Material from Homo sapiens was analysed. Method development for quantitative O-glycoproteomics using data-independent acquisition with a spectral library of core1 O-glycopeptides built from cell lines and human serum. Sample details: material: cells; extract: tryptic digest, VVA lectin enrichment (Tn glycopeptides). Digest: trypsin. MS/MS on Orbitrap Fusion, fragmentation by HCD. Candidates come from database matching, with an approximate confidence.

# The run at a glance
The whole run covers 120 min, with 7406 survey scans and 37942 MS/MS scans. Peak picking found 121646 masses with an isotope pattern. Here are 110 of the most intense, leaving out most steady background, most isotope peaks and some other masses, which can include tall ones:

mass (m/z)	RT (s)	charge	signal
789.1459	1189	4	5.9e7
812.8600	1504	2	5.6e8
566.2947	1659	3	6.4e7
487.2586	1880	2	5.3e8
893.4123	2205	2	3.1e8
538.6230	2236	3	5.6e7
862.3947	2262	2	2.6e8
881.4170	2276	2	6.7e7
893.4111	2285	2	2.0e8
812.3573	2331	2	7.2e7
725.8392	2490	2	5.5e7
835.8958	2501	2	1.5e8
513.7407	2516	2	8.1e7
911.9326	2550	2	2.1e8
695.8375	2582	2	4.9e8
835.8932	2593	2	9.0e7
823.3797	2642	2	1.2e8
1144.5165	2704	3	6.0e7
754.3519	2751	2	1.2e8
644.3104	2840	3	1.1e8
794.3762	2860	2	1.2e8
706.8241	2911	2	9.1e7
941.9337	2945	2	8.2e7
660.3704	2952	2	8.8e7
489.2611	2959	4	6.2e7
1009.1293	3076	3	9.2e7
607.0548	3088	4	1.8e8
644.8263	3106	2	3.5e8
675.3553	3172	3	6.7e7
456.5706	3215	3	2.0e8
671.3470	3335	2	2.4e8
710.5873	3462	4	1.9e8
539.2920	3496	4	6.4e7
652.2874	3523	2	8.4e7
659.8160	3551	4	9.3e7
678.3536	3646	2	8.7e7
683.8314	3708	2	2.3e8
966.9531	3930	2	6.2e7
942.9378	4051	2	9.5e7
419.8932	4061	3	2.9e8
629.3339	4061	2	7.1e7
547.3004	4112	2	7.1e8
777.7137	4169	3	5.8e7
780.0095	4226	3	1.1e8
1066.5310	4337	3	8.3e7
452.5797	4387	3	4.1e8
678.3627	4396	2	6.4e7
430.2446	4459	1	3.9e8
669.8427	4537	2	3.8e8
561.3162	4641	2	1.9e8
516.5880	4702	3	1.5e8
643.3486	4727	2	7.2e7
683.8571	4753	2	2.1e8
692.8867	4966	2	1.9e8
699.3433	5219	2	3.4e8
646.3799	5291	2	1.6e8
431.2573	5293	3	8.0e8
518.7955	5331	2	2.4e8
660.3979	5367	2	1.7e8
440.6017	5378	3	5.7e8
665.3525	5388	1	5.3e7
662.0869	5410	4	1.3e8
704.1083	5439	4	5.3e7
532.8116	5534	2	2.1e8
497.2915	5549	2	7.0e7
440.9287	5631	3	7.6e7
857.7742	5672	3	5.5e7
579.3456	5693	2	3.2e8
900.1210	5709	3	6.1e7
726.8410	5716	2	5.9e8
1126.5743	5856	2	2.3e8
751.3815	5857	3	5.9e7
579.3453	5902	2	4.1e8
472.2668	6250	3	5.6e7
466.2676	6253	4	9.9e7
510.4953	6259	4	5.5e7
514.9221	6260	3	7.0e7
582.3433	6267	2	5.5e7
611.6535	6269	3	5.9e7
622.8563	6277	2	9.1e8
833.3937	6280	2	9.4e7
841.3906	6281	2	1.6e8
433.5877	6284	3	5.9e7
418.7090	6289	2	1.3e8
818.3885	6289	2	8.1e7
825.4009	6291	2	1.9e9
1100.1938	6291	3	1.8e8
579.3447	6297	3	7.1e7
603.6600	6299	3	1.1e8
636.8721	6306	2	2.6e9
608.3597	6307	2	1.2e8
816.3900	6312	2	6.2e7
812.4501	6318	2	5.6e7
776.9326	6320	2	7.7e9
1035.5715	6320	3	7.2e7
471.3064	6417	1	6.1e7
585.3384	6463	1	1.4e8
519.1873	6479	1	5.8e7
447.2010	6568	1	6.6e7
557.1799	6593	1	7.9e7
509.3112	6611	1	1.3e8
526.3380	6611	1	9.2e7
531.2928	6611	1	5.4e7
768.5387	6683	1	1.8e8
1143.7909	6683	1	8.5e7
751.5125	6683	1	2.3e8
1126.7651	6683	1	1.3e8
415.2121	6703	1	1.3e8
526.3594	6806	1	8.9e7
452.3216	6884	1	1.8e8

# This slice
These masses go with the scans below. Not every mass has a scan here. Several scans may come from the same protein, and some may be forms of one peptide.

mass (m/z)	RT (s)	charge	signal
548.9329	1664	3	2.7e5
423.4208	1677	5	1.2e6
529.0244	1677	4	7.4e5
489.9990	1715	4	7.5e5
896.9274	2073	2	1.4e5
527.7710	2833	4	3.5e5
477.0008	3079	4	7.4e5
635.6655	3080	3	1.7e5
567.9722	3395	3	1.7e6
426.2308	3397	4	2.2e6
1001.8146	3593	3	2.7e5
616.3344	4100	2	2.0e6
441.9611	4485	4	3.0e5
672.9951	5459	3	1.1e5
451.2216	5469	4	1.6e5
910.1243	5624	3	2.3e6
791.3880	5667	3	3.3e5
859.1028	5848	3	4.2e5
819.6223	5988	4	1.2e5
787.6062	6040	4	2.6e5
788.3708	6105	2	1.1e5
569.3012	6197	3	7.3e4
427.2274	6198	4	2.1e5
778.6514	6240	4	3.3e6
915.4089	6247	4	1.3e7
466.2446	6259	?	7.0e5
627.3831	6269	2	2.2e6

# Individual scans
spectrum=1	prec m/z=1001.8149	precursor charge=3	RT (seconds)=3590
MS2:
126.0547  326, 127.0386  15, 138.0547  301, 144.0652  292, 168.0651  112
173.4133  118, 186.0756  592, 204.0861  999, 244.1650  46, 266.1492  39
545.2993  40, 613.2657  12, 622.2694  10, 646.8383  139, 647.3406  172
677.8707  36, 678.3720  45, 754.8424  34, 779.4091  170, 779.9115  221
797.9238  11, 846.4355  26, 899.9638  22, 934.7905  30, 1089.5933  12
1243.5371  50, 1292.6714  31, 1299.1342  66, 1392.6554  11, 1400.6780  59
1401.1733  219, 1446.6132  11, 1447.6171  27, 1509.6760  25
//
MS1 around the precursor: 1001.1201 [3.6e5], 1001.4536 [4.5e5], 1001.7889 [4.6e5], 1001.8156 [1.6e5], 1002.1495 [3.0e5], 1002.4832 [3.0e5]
Putative IDs: not identified

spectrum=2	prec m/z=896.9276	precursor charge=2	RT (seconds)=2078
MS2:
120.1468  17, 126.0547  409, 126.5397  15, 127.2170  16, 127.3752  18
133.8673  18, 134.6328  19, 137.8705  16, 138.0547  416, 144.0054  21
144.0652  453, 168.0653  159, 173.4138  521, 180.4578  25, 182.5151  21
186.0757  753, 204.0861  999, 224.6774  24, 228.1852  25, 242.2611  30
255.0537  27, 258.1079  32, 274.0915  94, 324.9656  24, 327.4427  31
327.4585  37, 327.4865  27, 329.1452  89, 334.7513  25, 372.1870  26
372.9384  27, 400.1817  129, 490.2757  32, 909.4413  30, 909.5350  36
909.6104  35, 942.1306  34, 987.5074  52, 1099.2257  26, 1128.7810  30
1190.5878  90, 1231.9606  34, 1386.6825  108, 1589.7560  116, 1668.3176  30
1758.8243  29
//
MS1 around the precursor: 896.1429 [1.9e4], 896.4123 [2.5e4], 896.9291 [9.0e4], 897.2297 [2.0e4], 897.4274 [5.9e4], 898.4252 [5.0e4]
Putative IDs: no confident match

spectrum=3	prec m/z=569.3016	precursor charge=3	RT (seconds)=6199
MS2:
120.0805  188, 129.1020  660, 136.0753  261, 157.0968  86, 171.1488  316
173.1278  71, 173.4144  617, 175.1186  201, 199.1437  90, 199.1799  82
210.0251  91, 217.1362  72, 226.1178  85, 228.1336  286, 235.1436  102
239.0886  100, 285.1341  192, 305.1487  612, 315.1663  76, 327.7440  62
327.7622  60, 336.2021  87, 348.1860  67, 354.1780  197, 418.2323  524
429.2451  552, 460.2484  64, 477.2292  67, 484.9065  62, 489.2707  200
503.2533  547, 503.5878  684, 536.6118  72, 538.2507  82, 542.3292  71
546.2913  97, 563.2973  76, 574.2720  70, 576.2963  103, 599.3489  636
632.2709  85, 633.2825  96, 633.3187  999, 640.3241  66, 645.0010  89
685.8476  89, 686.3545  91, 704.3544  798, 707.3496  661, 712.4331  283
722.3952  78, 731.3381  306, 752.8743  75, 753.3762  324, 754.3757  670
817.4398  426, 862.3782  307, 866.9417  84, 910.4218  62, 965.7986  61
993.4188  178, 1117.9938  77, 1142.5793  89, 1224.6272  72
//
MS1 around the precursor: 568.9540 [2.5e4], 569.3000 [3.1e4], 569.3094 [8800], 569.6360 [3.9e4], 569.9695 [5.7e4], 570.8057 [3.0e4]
Putative IDs:
#1 VVHFLGSMKPWNYK (probable)
Protein: Glycogenin-2 (GYG2, O15488)
Fragment ions:
Imm-F: 120.0805
y1-H2O: 129.1020
Imm-Y: 136.0753
a2: 171.1488
b2: 199.1437
b3: 336.2021
y5^2+: 354.1780
y12^3+: 503.2533
y12^3+ isotope: 503.5878
parent-H2O^3+: 563.2973
y11^2+: 685.8476
y11^2+ isotope: 686.3545
y5: 707.3496
b7-H2O: 722.3952
y12^2+: 754.3757
Probably co-isolated: KDC(+57.02)EVVMMIGLPGAGK [z=3] - y5 429.2451, y6 542.3292, y7 599.3489, b5 632.2709, y8 712.4331, b6 731.3381, b7 862.3782, b8 993.4188

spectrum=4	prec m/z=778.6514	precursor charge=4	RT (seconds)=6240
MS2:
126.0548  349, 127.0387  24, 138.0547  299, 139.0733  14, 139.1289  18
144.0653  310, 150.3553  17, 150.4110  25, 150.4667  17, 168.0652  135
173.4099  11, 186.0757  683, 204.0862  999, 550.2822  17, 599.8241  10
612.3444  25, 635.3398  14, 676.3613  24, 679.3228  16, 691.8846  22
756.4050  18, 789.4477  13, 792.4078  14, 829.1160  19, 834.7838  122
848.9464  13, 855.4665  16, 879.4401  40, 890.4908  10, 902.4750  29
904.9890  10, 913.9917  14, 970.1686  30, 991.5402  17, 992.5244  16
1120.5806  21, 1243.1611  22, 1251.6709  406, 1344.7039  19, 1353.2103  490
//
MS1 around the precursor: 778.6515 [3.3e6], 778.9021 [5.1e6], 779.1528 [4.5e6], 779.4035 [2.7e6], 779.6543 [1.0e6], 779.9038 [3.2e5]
Putative IDs:
#1 LNRLDKDITEAIETTISLETAR with O-linked sugar of composition HexNAc3 (+609.238 Da); the site is not settled (probable)
Protein: Uncharacterized protein C1orf54 (C1orf54, Q8WWF1)
Fragment ions:
HexNAc fragment: 138.0547
HexNAc fragment: 144.0653
HexNAc-2H2O: 168.0652
HexNAc-H2O: 186.0757
HexNAc: 204.0862
b10^2+: 599.8241
b5: 612.3444
b11^2+: 635.3398
y6: 676.3613
b12^2+: 691.8846
b13^2+: 756.4050
y7: 789.4477
Y0^3+: 834.7838
b15-NH3^2+: 848.9464
b7: 855.4665
y8: 890.4908
Y1^3+: 902.4750
b16-H2O^2+: 904.9890
b16^2+: 913.9917
y9: 991.5402
y10: 1120.5806
b11-H2O: 1251.6709
Y1^2+: 1353.2103

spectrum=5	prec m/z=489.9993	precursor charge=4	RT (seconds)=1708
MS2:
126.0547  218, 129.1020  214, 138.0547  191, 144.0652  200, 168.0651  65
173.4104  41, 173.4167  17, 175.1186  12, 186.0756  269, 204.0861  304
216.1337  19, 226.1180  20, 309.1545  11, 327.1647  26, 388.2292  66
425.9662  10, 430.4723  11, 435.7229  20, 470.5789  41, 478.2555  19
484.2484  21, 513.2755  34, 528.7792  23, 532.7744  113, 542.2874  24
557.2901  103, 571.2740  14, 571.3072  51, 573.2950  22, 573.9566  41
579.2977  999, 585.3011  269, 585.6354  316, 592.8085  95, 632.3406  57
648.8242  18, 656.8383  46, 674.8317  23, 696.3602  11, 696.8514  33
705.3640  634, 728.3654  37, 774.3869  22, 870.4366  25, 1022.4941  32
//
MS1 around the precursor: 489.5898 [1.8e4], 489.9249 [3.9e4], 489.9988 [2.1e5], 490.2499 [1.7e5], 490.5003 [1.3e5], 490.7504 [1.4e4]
Putative IDs:
#1 ESKPQAGTARPQDVNR with O-linked sugar of composition HexNAc1 (+203.079 Da) (unlocalised) (probable)
Protein: Insulin-like growth factor-binding protein 6 (IGFBP6, P24592)
Fragment ions:
HexNAc fragment: 138.0547
HexNAc fragment: 144.0652
HexNAc-2H2O: 168.0651
y1: 175.1186
HexNAc-H2O: 186.0756
HexNAc: 204.0861
SK internal: 216.1337
PQ internal: 226.1180
b3-H2O: 327.1647
y3: 388.2292
b9^2+: 435.7229
y13^3+: 470.5789
y8^2+: 478.2555
y14^3+: 513.2755
y9^2+: 528.7792
y15^3+: 542.2874
y10^2+: 557.2901
Y0^3+: 585.3011
Y0^3+ isotope: 585.6354
y11^2+: 592.8085
y12^2+: 656.8383
b13-H2O^2+: 674.8317
y13-H2O^2+: 696.3602
y13-NH3^2+: 696.8514
y13^2+: 705.3640
y6: 728.3654
b9: 870.4366

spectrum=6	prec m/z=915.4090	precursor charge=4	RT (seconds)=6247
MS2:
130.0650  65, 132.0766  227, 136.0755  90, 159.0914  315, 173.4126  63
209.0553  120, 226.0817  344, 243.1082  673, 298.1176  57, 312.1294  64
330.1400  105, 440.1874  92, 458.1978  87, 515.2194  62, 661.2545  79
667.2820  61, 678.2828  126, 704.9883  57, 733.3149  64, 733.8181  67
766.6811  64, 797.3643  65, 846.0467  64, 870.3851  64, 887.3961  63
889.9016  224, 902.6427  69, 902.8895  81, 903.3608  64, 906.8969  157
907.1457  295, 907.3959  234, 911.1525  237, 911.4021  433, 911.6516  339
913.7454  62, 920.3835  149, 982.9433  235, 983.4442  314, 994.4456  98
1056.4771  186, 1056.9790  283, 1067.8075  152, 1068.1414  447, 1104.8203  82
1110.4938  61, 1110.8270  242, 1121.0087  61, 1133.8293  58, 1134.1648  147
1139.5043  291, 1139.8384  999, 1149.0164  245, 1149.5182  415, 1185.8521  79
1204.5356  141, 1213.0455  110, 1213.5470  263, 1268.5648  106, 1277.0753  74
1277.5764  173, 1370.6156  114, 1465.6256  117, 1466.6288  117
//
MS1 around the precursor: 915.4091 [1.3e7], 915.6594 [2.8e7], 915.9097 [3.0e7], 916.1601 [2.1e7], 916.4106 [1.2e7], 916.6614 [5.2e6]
Putative IDs:
#1 NQSQGYNQWQQGQFWGQKPWSQHYHQGYY (confident)
Protein: Heterogeneous nuclear ribonucleoprotein U (HNRNPU, Q00839)
Fragment ions:
Imm-Y: 136.0755
Imm-W: 159.0914
b2-NH3: 226.0817
b2: 243.1082
b3-H2O: 312.1294
b3: 330.1400
b4-H2O: 440.1874
b4: 458.1978
b5: 515.2194
b6-NH3: 661.2545
y5: 667.2820
b6: 678.2828
y11^2+: 733.3149
y11^2+ isotope: 733.8181
y12^2+: 797.3643
y14^2+: 889.9016
b8-NH3: 903.3608
parent-NH3^4+: 911.1525
parent-NH3^4+ isotope: 911.4021
parent-NH3^4+ 2nd isotope: 911.6516
y21^3+: 913.7454
b8: 920.3835
y15^2+: 982.9433
y15^2+ isotope: 983.4442
y23^3+: 994.4456
y16^2+: 1056.4771
y16^2+ isotope: 1056.9790
y25^3+: 1067.8075
y25^3+ isotope: 1068.1414
y26^3+: 1110.4938
y27^3+: 1139.5043
y27^3+ isotope: 1139.8384
y18^2+: 1149.0164
y18^2+ isotope: 1149.5182
y19-NH3^2+: 1204.5356
y19^2+: 1213.0455
y19^2+ isotope: 1213.5470
y20-NH3^2+: 1268.5648
y20^2+: 1277.0753
y20^2+ isotope: 1277.5764
y11: 1465.6256
y11 isotope: 1466.6288

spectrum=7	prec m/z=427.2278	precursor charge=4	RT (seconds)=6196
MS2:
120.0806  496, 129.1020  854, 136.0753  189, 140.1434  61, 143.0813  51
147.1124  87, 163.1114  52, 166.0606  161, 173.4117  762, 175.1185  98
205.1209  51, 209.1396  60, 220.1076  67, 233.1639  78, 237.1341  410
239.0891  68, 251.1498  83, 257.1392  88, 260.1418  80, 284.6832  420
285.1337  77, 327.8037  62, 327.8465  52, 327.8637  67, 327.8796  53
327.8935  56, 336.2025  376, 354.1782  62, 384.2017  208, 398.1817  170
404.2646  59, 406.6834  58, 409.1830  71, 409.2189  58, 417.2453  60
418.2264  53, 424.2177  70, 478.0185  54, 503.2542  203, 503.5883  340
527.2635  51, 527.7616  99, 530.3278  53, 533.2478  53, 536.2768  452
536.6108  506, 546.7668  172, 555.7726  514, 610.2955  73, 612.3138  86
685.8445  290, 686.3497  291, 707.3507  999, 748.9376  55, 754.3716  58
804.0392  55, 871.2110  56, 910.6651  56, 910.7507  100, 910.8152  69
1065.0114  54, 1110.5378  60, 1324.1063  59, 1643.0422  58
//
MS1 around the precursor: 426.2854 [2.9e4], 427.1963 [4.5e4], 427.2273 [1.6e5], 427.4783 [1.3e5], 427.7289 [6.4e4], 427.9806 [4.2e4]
Same neutral mass as scan 3, at another charge and at about the same time. Shared peaks include scan 3's b3, y5, y5^2+, y11^2+, y12^2+ and y12^3+.
Putative IDs:
#1 VVHFLGSMKPWNYK (confident)
Protein: Glycogenin-2 (GYG2, O15488)
Fragment ions:
Imm-F: 120.0806
y1-H2O: 129.1020
Imm-Y: 136.0753
y1: 147.1124
b3: 336.2025
y5^2+: 354.1782
VHF internal: 384.2017
PWN internal: 398.1817
y6^2+: 418.2264
y3: 424.2177
y12^3+: 503.2542
y12^3+ isotope: 503.5883
y8^2+: 527.2635
y13^3+: 536.2768
y13^3+ isotope: 536.6108
y9-H2O^2+: 546.7668
y9^2+: 555.7726
y4: 610.2955
y10^2+: 612.3138
y11^2+: 685.8445
y11^2+ isotope: 686.3497
y5: 707.3507
y12^2+: 754.3716
y9: 1110.5378

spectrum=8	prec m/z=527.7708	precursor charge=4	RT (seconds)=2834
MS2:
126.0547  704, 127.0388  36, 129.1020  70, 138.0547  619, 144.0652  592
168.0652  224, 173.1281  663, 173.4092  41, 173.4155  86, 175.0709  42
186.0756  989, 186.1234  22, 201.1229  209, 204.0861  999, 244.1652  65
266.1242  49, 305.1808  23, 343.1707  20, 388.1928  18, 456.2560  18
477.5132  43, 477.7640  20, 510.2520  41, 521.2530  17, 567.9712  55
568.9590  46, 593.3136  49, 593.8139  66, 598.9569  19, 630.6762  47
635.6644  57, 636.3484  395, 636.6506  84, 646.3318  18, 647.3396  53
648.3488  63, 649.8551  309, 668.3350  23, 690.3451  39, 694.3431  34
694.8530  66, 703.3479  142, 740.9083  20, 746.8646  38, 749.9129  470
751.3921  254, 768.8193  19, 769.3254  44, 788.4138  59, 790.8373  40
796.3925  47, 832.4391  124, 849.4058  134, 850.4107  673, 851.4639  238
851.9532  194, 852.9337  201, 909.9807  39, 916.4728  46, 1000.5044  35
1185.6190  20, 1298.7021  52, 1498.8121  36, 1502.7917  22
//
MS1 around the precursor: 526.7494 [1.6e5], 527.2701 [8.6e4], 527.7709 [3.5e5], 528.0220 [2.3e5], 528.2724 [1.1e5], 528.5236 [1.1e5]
Putative IDs: unidentified

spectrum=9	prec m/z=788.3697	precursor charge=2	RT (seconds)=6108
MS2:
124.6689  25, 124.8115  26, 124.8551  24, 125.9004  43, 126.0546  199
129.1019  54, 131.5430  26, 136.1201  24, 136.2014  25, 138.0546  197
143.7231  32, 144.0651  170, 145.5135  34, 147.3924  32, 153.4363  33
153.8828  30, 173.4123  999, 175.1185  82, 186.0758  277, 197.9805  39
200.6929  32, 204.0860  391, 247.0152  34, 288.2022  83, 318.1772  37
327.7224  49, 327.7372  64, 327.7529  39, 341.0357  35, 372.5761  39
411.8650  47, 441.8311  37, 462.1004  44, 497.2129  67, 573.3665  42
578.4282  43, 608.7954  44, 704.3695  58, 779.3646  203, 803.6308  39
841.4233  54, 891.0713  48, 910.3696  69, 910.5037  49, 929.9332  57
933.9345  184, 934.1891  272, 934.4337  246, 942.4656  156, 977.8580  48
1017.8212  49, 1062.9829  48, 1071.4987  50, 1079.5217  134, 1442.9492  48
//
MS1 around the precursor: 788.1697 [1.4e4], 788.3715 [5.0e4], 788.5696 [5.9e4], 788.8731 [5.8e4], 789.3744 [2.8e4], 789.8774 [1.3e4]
Putative IDs: no confident match

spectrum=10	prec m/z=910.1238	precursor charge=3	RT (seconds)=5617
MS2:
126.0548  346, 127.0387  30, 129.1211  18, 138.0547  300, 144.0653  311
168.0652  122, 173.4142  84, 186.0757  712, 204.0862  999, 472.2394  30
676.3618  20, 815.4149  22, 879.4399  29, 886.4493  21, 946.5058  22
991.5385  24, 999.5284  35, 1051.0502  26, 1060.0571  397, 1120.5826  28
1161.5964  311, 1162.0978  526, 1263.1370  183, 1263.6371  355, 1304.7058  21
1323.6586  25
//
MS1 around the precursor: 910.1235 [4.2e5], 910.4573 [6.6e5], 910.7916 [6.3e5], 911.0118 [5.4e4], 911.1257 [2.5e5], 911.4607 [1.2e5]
Putative IDs: unidentified

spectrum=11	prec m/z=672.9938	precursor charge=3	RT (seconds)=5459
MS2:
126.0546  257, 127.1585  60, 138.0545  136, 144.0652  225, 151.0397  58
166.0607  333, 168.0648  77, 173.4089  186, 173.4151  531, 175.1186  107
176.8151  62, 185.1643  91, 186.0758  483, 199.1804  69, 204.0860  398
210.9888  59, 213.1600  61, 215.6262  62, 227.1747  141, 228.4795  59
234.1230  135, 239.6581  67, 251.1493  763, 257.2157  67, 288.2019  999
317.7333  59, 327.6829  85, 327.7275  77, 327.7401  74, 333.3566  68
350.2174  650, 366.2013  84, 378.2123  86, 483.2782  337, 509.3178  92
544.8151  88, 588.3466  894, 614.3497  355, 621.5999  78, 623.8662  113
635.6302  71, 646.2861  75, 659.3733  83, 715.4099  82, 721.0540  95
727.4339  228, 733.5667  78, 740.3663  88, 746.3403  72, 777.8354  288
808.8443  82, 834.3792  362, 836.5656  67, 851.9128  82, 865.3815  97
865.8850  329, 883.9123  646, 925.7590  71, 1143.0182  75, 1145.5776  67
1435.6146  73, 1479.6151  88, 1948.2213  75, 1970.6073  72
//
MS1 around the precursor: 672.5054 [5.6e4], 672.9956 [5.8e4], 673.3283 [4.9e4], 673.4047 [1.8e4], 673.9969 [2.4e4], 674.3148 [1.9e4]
Putative IDs:
#1 IHVLSGYLM(+15.99)C(+57.02)SHAEDLR (probable)
Protein: WD repeat-containing protein 26 (WDR26, Q9H7D7)
Fragment ions:
y1: 175.1186
b2: 251.1493
y2: 288.2019
b3: 350.2174
y6: 740.3663
y13^2+: 777.8354
y14^2+: 834.3792
y15-CH4SO^2+: 851.9128
b15^2+: 865.3815
y15^2+: 883.9123

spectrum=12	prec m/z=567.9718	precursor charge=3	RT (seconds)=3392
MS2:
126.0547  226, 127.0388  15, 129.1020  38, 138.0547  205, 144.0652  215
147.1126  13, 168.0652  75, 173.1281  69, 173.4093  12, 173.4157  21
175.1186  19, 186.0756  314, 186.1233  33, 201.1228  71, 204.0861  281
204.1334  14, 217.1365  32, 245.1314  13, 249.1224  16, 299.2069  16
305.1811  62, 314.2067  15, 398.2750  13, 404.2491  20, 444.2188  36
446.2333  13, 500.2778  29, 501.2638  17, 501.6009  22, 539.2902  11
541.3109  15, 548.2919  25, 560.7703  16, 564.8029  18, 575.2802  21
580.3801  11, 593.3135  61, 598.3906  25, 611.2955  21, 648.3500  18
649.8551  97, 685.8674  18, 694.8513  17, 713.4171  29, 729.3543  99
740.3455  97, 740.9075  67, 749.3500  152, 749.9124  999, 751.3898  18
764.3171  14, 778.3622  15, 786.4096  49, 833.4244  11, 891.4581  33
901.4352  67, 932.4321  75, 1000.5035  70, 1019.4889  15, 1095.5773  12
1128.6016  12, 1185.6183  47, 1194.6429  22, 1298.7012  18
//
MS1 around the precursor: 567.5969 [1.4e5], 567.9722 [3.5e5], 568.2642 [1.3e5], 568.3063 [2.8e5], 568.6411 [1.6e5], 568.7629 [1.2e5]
Putative IDs:
#1 SLIGKVDGTSHVTGK with O-linked sugar of composition HexNAc1 (+203.079 Da); the site is not settled (probable)
Protein: Proteinase-activated receptor 2 (F2RL1, P55085)
Fragment ions:
y1-H2O: 129.1020
HexNAc fragment: 138.0547
HexNAc fragment: 144.0652
y1: 147.1126
HexNAc-2H2O: 168.0652
a2: 173.1281
HexNAc-H2O: 186.0756
y2-H2O: 186.1233
b2: 201.1228
HexNAc: 204.0861
y2: 204.1334
IGK internal: 299.2069
y3: 305.1811
b3: 314.2067
IGKV internal: 398.2750
y4: 404.2491
Y0^3+: 500.2778
b11-H2O^2+: 539.2902
y5: 541.3109
b11^2+: 548.2919
y11^2+: 564.8029
b6-H2O: 580.3801
y12^2+: 593.3135
b6: 598.3906
b13^2+: 648.3500
y13^2+: 649.8551
b7: 713.4171
Y0^2+: 749.9124
y8: 786.4096
y9: 901.4352
y10: 1000.5035
b11: 1095.5773
y11: 1128.6016
y12: 1185.6183
b12: 1194.6429
y13: 1298.7012

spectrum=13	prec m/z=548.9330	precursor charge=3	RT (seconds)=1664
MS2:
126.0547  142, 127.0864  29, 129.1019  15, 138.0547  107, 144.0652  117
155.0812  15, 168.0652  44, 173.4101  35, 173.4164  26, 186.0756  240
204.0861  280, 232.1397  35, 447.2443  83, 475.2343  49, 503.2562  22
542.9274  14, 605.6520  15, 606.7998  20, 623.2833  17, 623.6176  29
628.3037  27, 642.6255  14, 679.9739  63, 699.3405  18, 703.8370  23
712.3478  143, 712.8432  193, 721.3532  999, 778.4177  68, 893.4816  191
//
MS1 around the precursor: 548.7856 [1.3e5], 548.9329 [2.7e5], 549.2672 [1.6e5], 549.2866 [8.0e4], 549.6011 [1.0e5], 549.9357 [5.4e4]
Putative IDs: no peptide assigned

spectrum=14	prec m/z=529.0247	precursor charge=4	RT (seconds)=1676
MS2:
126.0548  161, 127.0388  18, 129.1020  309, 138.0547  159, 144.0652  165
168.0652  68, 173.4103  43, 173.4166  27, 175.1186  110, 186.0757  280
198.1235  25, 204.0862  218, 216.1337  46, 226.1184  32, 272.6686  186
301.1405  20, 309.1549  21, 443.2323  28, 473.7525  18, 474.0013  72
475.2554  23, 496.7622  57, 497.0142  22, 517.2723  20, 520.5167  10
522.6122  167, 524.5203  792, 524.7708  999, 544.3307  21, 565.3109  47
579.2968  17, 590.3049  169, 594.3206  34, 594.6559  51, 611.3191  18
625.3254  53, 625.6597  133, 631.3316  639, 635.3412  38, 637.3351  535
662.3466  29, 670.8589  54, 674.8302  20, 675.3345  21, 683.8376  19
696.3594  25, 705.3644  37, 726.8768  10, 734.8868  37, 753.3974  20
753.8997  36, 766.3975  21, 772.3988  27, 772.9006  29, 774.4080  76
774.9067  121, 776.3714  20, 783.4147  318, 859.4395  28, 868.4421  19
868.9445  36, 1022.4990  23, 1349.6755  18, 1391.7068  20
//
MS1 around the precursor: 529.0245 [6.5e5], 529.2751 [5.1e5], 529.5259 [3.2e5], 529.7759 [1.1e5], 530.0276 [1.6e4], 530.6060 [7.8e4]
Putative IDs:
#1 ESKPQAGTARPQDVNRR with O-linked sugar of composition HexNAc1 (+203.079 Da); the site is not settled (probable)
Protein: Insulin-like growth factor-binding protein 6 (IGFBP6, P24592)
Fragment ions:
HexNAc fragment: 138.0547
HexNAc fragment: 144.0652
HexNAc-2H2O: 168.0652
y1: 175.1186
HexNAc-H2O: 186.0757
PQ-CO internal: 198.1235
HexNAc: 204.0862
SK internal: 216.1337
PQ internal: 226.1184
y4^2+: 272.6686
y14^3+: 522.6122
y4: 544.3307
y15^3+: 565.3109
b16^3+: 579.2968
y16^3+: 594.3206
y16^3+ isotope: 594.6559
y11^2+: 635.3412
Y0^3+: 637.3351
y12-NH3^2+: 662.3466
y12^2+: 670.8589
b13-H2O^2+: 674.8302
b13-H2O^2+ isotope: 675.3345
b13^2+: 683.8376
y13^2+: 734.8868
y14-H2O^2+: 774.4080
y14-NH3^2+: 774.9067
y14^2+: 783.4147
b16-H2O^2+: 859.4395
b16^2+: 868.4421
b16^2+ isotope: 868.9445

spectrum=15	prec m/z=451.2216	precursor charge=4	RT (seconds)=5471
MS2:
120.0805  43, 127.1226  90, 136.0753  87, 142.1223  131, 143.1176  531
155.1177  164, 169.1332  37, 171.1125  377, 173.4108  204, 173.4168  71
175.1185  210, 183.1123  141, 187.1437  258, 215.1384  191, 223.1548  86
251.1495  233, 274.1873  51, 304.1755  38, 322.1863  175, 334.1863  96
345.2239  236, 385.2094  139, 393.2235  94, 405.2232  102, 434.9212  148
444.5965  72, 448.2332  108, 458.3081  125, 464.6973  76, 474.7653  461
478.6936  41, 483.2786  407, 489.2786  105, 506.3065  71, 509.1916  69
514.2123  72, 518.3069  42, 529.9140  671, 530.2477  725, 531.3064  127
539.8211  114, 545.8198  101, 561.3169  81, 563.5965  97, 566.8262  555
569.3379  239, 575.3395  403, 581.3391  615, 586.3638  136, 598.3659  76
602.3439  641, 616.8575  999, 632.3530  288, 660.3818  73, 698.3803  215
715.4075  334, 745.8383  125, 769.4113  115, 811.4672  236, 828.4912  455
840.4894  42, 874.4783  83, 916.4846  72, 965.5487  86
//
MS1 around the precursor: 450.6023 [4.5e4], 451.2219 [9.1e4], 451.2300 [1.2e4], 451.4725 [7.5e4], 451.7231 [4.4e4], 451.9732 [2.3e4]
Putative IDs:
#1 ITPC(+57.02)NHYFHALC(+57.02)LR (confident)
Protein: E3 ubiquitin-protein ligase RNF139 (RNF139, Q8WU17)
Fragment ions:
Imm-F: 120.0805
Imm-Y: 136.0753
y1: 175.1185
a2: 187.1437
b2: 215.1384
y6^2+: 385.2094
y3: 448.2332
y12^3+: 529.9140
y12^3+ isotope: 530.2477
y4: 561.3169
y13^3+: 563.5965
y5: 632.3530
y11^2+: 745.8383
y6: 769.4113
y7: 916.4846

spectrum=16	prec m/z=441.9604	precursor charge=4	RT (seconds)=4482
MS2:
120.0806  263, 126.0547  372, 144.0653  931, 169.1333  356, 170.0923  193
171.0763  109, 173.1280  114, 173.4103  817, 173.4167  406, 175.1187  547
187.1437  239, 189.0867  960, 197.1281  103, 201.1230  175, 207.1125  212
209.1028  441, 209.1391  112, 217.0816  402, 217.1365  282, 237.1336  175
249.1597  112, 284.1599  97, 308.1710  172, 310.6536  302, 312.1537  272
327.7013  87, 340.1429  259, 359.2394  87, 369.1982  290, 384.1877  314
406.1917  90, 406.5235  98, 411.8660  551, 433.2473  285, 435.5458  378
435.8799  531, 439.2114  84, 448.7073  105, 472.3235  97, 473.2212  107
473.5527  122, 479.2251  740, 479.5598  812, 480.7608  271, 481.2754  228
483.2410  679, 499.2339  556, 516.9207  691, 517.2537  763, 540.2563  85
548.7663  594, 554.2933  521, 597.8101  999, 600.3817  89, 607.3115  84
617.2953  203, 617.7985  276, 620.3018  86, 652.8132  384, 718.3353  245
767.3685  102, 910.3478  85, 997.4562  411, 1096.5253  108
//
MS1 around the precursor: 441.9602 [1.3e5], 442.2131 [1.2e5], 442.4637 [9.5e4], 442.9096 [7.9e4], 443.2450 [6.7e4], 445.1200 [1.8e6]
Putative IDs:
#1 DTIMAHVTEFHNGHR (confident)
Protein: E3 SUMO-protein ligase ZNF451 (ZNF451, Q9Y4E5)
Fragment ions:
Imm-F: 120.0806
VT-CO internal: 173.1280
y1: 175.1187
a2: 189.0867
VT internal: 201.1230
AH internal: 209.1028
HV-CO internal: 209.1391
b2: 217.0816
HV internal: 237.1336
AHV internal: 308.1710
y5^2+: 310.6536
b3-H2O: 312.1537
MAH internal: 340.1429
y3: 369.1982
y6^2+: 384.1877
y10^3+: 411.8660
y11^3+: 435.5458
y11^3+ isotope: 435.8799
MAHV internal: 439.2114
y7^2+: 448.7073
y12^3+: 479.2251
y12^3+ isotope: 479.5598
y4: 483.2410
y8^2+: 499.2339
y13^3+: 516.9207
y13^3+ isotope: 517.2537
y9-NH3^2+: 540.2563
y9^2+: 548.7663
y10^2+: 617.2953
y10^2+ isotope: 617.7985
y5: 620.3018
y11^2+: 652.8132
y12^2+: 718.3353
y6: 767.3685
y8: 997.4562
y9: 1096.5253

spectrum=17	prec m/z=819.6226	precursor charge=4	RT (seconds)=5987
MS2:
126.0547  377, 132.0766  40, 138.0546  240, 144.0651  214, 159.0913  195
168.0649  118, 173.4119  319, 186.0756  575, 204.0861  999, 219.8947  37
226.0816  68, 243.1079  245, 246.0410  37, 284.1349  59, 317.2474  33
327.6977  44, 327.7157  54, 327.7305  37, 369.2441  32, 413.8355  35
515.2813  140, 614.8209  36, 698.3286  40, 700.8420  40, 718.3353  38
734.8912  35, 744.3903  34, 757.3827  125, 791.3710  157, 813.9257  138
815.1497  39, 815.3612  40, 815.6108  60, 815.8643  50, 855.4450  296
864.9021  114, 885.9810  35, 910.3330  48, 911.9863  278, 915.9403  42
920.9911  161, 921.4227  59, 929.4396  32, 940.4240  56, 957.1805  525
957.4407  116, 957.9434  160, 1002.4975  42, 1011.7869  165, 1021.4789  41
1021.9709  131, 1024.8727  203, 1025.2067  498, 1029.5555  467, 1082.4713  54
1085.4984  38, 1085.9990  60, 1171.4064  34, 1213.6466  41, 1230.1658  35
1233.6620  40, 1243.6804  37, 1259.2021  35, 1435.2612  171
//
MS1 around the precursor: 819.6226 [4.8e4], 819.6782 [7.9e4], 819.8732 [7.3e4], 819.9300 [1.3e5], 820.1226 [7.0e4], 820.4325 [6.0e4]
Compared with scan 6, this peptide measures about 383.15 Da lighter. Recurring here: that scan's b2. Moved by the same mass, divided by the ion's charge: that scan's y5 to 284.1349 (y2 here), y11 to 1082.4713 (y8 here), y14^2+ to 698.3286 (y11^2+ here), y15^2+ to 791.3710 (y12^2+ here), y16^2+ to 864.9021 (y13^2+ here).
Putative IDs:
#1 NQSQGYNQWQQGQFWGQKPWSQHYHQ (probable)
Protein: Heterogeneous nuclear ribonucleoprotein U (HNRNPU, Q00839)
Fragment ions:
Imm-W: 159.0913
b2-NH3: 226.0816
b2: 243.1079
y2: 284.1349
y11^2+: 698.3286
y12^2+: 791.3710
parent-NH3^4+: 815.3612
parent-NH3^4+ isotope: 815.6108
parent-NH3^4+ 2nd isotope: 815.8643
y13^2+: 864.9021
y15^2+: 957.4407
y15^2+ isotope: 957.9434
y24^3+: 1011.7869
y16^2+: 1021.4789
y8: 1082.4713
y17^2+: 1085.4984
y17^2+ isotope: 1085.9990

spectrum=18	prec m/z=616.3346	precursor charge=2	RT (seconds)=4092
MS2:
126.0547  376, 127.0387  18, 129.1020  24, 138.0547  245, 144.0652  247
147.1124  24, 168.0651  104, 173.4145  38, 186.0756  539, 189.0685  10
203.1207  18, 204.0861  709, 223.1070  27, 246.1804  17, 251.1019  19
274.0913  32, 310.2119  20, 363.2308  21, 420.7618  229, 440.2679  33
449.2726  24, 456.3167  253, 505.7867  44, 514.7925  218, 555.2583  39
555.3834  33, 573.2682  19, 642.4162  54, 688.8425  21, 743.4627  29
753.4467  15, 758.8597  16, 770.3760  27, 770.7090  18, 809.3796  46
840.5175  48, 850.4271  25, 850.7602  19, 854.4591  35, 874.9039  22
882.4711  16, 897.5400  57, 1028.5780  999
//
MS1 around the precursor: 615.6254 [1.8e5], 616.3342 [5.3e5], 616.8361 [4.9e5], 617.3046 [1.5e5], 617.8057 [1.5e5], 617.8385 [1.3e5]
Putative IDs:
#1 MGPTSVPLVK with O-linked sugar of composition HexNAc1 (+203.079 Da); the site is not settled (probable)
Protein: Sphingosine 1-phosphate receptor 1 (S1PR1, P21453)
Fragment ions:
y1-H2O: 129.1020
HexNAc fragment: 138.0547
HexNAc fragment: 144.0652
y1: 147.1124
HexNAc-2H2O: 168.0651
HexNAc-H2O: 186.0756
b2: 189.0685
HexNAc: 204.0861
y2: 246.1804
VPL internal: 310.2119
y7-H2O^2+: 363.2308
y8^2+: 420.7618
y9-H2O^2+: 440.2679
y9^2+: 449.2726
y4: 456.3167
Y0^2+: 514.7925
b6-H2O: 555.2583
y5: 555.3834
b6: 573.2682
y6: 642.4162
y7: 743.4627
y8: 840.5175
b9: 882.4711
y9: 897.5400
Y0: 1028.5780

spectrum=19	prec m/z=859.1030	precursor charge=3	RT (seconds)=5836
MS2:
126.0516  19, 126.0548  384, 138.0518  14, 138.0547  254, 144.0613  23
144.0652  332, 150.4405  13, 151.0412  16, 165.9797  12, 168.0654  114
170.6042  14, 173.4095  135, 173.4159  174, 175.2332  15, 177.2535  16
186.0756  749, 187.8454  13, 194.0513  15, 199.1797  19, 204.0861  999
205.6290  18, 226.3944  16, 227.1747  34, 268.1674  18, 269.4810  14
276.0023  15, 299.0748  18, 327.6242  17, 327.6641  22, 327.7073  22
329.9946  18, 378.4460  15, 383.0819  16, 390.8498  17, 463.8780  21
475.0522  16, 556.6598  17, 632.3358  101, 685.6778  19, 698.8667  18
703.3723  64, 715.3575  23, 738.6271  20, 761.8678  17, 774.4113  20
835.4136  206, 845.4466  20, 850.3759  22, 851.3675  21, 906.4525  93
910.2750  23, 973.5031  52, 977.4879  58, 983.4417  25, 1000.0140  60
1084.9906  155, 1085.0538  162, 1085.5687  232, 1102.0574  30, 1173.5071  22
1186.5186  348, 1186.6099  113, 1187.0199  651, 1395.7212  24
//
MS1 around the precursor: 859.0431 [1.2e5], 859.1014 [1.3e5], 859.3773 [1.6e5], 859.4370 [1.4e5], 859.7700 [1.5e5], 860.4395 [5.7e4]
Putative IDs: no peptide assigned

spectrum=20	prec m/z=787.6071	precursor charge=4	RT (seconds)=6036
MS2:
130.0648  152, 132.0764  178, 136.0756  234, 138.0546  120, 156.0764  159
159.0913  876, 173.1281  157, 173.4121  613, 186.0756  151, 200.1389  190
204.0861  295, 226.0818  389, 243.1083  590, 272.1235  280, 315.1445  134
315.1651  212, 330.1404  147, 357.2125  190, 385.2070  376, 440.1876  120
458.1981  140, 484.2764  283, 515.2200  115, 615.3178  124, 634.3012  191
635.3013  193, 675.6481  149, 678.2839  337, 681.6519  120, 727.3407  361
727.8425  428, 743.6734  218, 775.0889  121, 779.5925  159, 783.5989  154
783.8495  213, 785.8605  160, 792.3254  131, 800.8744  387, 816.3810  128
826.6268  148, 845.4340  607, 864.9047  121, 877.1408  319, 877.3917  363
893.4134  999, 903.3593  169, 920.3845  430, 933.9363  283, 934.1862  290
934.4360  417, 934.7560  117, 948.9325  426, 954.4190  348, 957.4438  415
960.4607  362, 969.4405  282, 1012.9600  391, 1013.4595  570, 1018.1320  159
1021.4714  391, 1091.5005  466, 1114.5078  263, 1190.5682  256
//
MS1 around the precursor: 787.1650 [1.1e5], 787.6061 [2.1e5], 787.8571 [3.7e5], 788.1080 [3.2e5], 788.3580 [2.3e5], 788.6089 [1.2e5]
Relative to scan 17, the neutral mass is about 128.06 Da lighter. The peaks in common include scan 17's b2. Shifted by that mass, divided by the ion's charge: that scan's y2 to 156.0764 (y1 here), y8 to 954.4190 (y7 here), y11^2+ to 634.3012 (y10^2+ here), y12^2+ to 727.3407 (y11^2+ here), y13^2+ to 800.8744 (y12^2+ here).
Putative IDs:
#1 NQSQGYNQWQQGQFWGQKPWSQHYH (confident)
Protein: Heterogeneous nuclear ribonucleoprotein U (HNRNPU, Q00839)
Fragment ions:
Imm-Y: 136.0756
y1: 156.0764
Imm-W: 159.0913
b2-NH3: 226.0818
b2: 243.1083
QW internal: 315.1445
b3: 330.1404
b4-H2O: 440.1876
b4: 458.1981
b5: 515.2200
y10^2+: 634.3012
b6: 678.2839
y11^2+: 727.3407
y11^2+ isotope: 727.8425
b7: 792.3254
y12^2+: 800.8744
y13^2+: 864.9047
y14^2+: 893.4134
b8-NH3: 903.3593
b8: 920.3845
y15-NH3^2+: 948.9325
y7: 954.4190
y15^2+: 957.4438
y16-NH3^2+: 1012.9600
y16-NH3^2+ isotope: 1013.4595
y16^2+: 1021.4714
y17^2+: 1114.5078

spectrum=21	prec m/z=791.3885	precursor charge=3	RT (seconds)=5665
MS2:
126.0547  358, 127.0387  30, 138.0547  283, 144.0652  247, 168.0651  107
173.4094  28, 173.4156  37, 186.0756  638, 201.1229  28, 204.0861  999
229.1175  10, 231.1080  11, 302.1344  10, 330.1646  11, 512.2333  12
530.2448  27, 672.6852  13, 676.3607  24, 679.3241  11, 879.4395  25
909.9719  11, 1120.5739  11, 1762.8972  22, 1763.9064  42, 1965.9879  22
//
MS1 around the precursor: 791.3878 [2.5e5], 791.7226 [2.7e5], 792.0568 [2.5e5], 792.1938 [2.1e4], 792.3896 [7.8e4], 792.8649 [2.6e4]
Putative IDs: unassigned

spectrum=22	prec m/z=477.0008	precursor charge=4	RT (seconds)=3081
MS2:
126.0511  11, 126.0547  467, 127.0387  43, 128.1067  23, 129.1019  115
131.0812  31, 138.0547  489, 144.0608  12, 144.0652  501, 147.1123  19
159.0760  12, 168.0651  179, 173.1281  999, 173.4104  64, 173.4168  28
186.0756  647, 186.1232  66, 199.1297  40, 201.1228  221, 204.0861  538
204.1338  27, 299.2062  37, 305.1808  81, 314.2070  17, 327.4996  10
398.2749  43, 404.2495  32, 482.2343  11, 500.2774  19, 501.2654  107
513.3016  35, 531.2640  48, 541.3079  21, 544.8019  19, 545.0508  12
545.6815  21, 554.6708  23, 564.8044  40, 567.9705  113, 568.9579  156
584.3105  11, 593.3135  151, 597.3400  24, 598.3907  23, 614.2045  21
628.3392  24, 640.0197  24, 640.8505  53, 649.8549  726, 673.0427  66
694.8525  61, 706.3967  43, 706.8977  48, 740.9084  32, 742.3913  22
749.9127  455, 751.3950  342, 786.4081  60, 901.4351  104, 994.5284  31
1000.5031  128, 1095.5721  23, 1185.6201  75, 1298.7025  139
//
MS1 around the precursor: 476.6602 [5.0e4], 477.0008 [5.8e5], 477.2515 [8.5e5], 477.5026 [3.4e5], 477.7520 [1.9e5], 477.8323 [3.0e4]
Putative IDs:
#1 SLIGKVDGTSHVTGK with O-linked sugar of composition HexNAc2 (+406.159 Da) (unlocalised) (probable)
Protein: Proteinase-activated receptor 2 (F2RL1, P55085)
Fragment ions:
y1-H2O: 129.1019
GT-CO internal: 131.0812
HexNAc fragment: 138.0547
HexNAc fragment: 144.0652
y1: 147.1123
GT internal: 159.0760
HexNAc-2H2O: 168.0651
a2: 173.1281
HexNAc-H2O: 186.0756
y2-H2O: 186.1232
b2: 201.1228
HexNAc: 204.0861
y2: 204.1338
IGK internal: 299.2062
y3: 305.1808
b3: 314.2070
IGKV internal: 398.2749
y4: 404.2495
Y0^3+: 500.2774
y5: 541.3079
y11^2+: 564.8044
Y1^3+: 567.9705
y12-H2O^2+: 584.3105
y12^2+: 593.3135
b6: 598.3907
y6: 628.3392
y13-H2O^2+: 640.8505
y13^2+: 649.8549
y14^2+: 706.3967
y14^2+ isotope: 706.8977
Y0^2+: 749.9127
y8: 786.4081
y9: 901.4351
y10: 1000.5031
b11: 1095.5721
y12: 1185.6201
y13: 1298.7025

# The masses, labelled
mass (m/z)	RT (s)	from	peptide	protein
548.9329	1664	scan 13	no label	-
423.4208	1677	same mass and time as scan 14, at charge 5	ESKPQAGTARPQDVNRR with O-linked sugar of composition HexNAc1 (+203.079 Da); the site is not settled	IGFBP6
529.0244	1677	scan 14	ESKPQAGTARPQDVNRR, carrying O-linked sugar of composition HexNAc1 (+203.079 Da) at an undetermined site	IGFBP6
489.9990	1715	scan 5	ESKPQAGTARPQDVNR with O-linked sugar of composition HexNAc1 (+203.079 Da) (unlocalised)	IGFBP6
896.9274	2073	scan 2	no label	-
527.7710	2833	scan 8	no label	-
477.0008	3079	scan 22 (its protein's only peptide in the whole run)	SLIGKVDGTSHVTGK with O-linked sugar of composition HexNAc2 (+406.159 Da) (unlocalised)	F2RL1 (rests on one peptide)
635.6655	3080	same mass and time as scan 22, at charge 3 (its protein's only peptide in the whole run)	SLIGKVDGTSHVTGK, carrying O-linked sugar of composition HexNAc2 (+406.159 Da) at an undetermined site	F2RL1 (rests on one peptide)
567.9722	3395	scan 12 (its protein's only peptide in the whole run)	SLIGKVDGTSHVTGK and O-linked sugar of composition HexNAc1 (+203.079 Da), position not fixed by the fragments	F2RL1 (rests on one peptide)
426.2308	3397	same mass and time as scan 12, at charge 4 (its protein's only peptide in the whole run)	SLIGKVDGTSHVTGK with O-linked sugar of composition HexNAc1 (+203.079 Da); the site is not settled	F2RL1 (rests on one peptide)
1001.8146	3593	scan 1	no label	-
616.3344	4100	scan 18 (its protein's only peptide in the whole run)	MGPTSVPLVK plus O-linked sugar of composition HexNAc1 (+203.079 Da), site not determined	S1PR1 (rests on one peptide)
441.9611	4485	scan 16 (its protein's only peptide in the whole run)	DTIMAHVTEFHNGHR	ZNF451 (rests on one peptide)
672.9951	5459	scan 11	IHVLSGYLM(+15.99)C(+57.02)SHAEDLR	WDR26
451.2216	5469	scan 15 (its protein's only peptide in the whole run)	ITPC(+57.02)NHYFHALC(+57.02)LR	RNF139 (rests on one peptide)
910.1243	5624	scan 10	no label	-
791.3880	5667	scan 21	no label	-
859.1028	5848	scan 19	no label	-
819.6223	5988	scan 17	NQSQGYNQWQQGQFWGQKPWSQHYHQ	HNRNPU
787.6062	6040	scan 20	NQSQGYNQWQQGQFWGQKPWSQHYH	HNRNPU
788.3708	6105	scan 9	no label	-
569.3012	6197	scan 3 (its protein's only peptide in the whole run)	VVHFLGSMKPWNYK	GYG2 (rests on one peptide)
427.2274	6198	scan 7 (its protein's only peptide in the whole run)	VVHFLGSMKPWNYK	GYG2 (rests on one peptide)
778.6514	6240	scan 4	LNRLDKDITEAIETTISLETAR with O-linked sugar of composition HexNAc3 (+609.238 Da) (unlocalised)	C1orf54
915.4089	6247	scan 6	NQSQGYNQWQQGQFWGQKPWSQHYHQGYY	HNRNPU
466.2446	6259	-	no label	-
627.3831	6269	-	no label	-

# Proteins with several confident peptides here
- Scans 5 and 14: 2 peptides of Insulin-like growth factor-binding protein 6 (IGFBP6, P24592). These scans cover residues 119-135 of its 240 residues.
- Scans 6, 17 and 20: 3 peptides of Heterogeneous nuclear ribonucleoprotein U (HNRNPU, Q00839). These scans cover residues 797-825 of its 825 residues.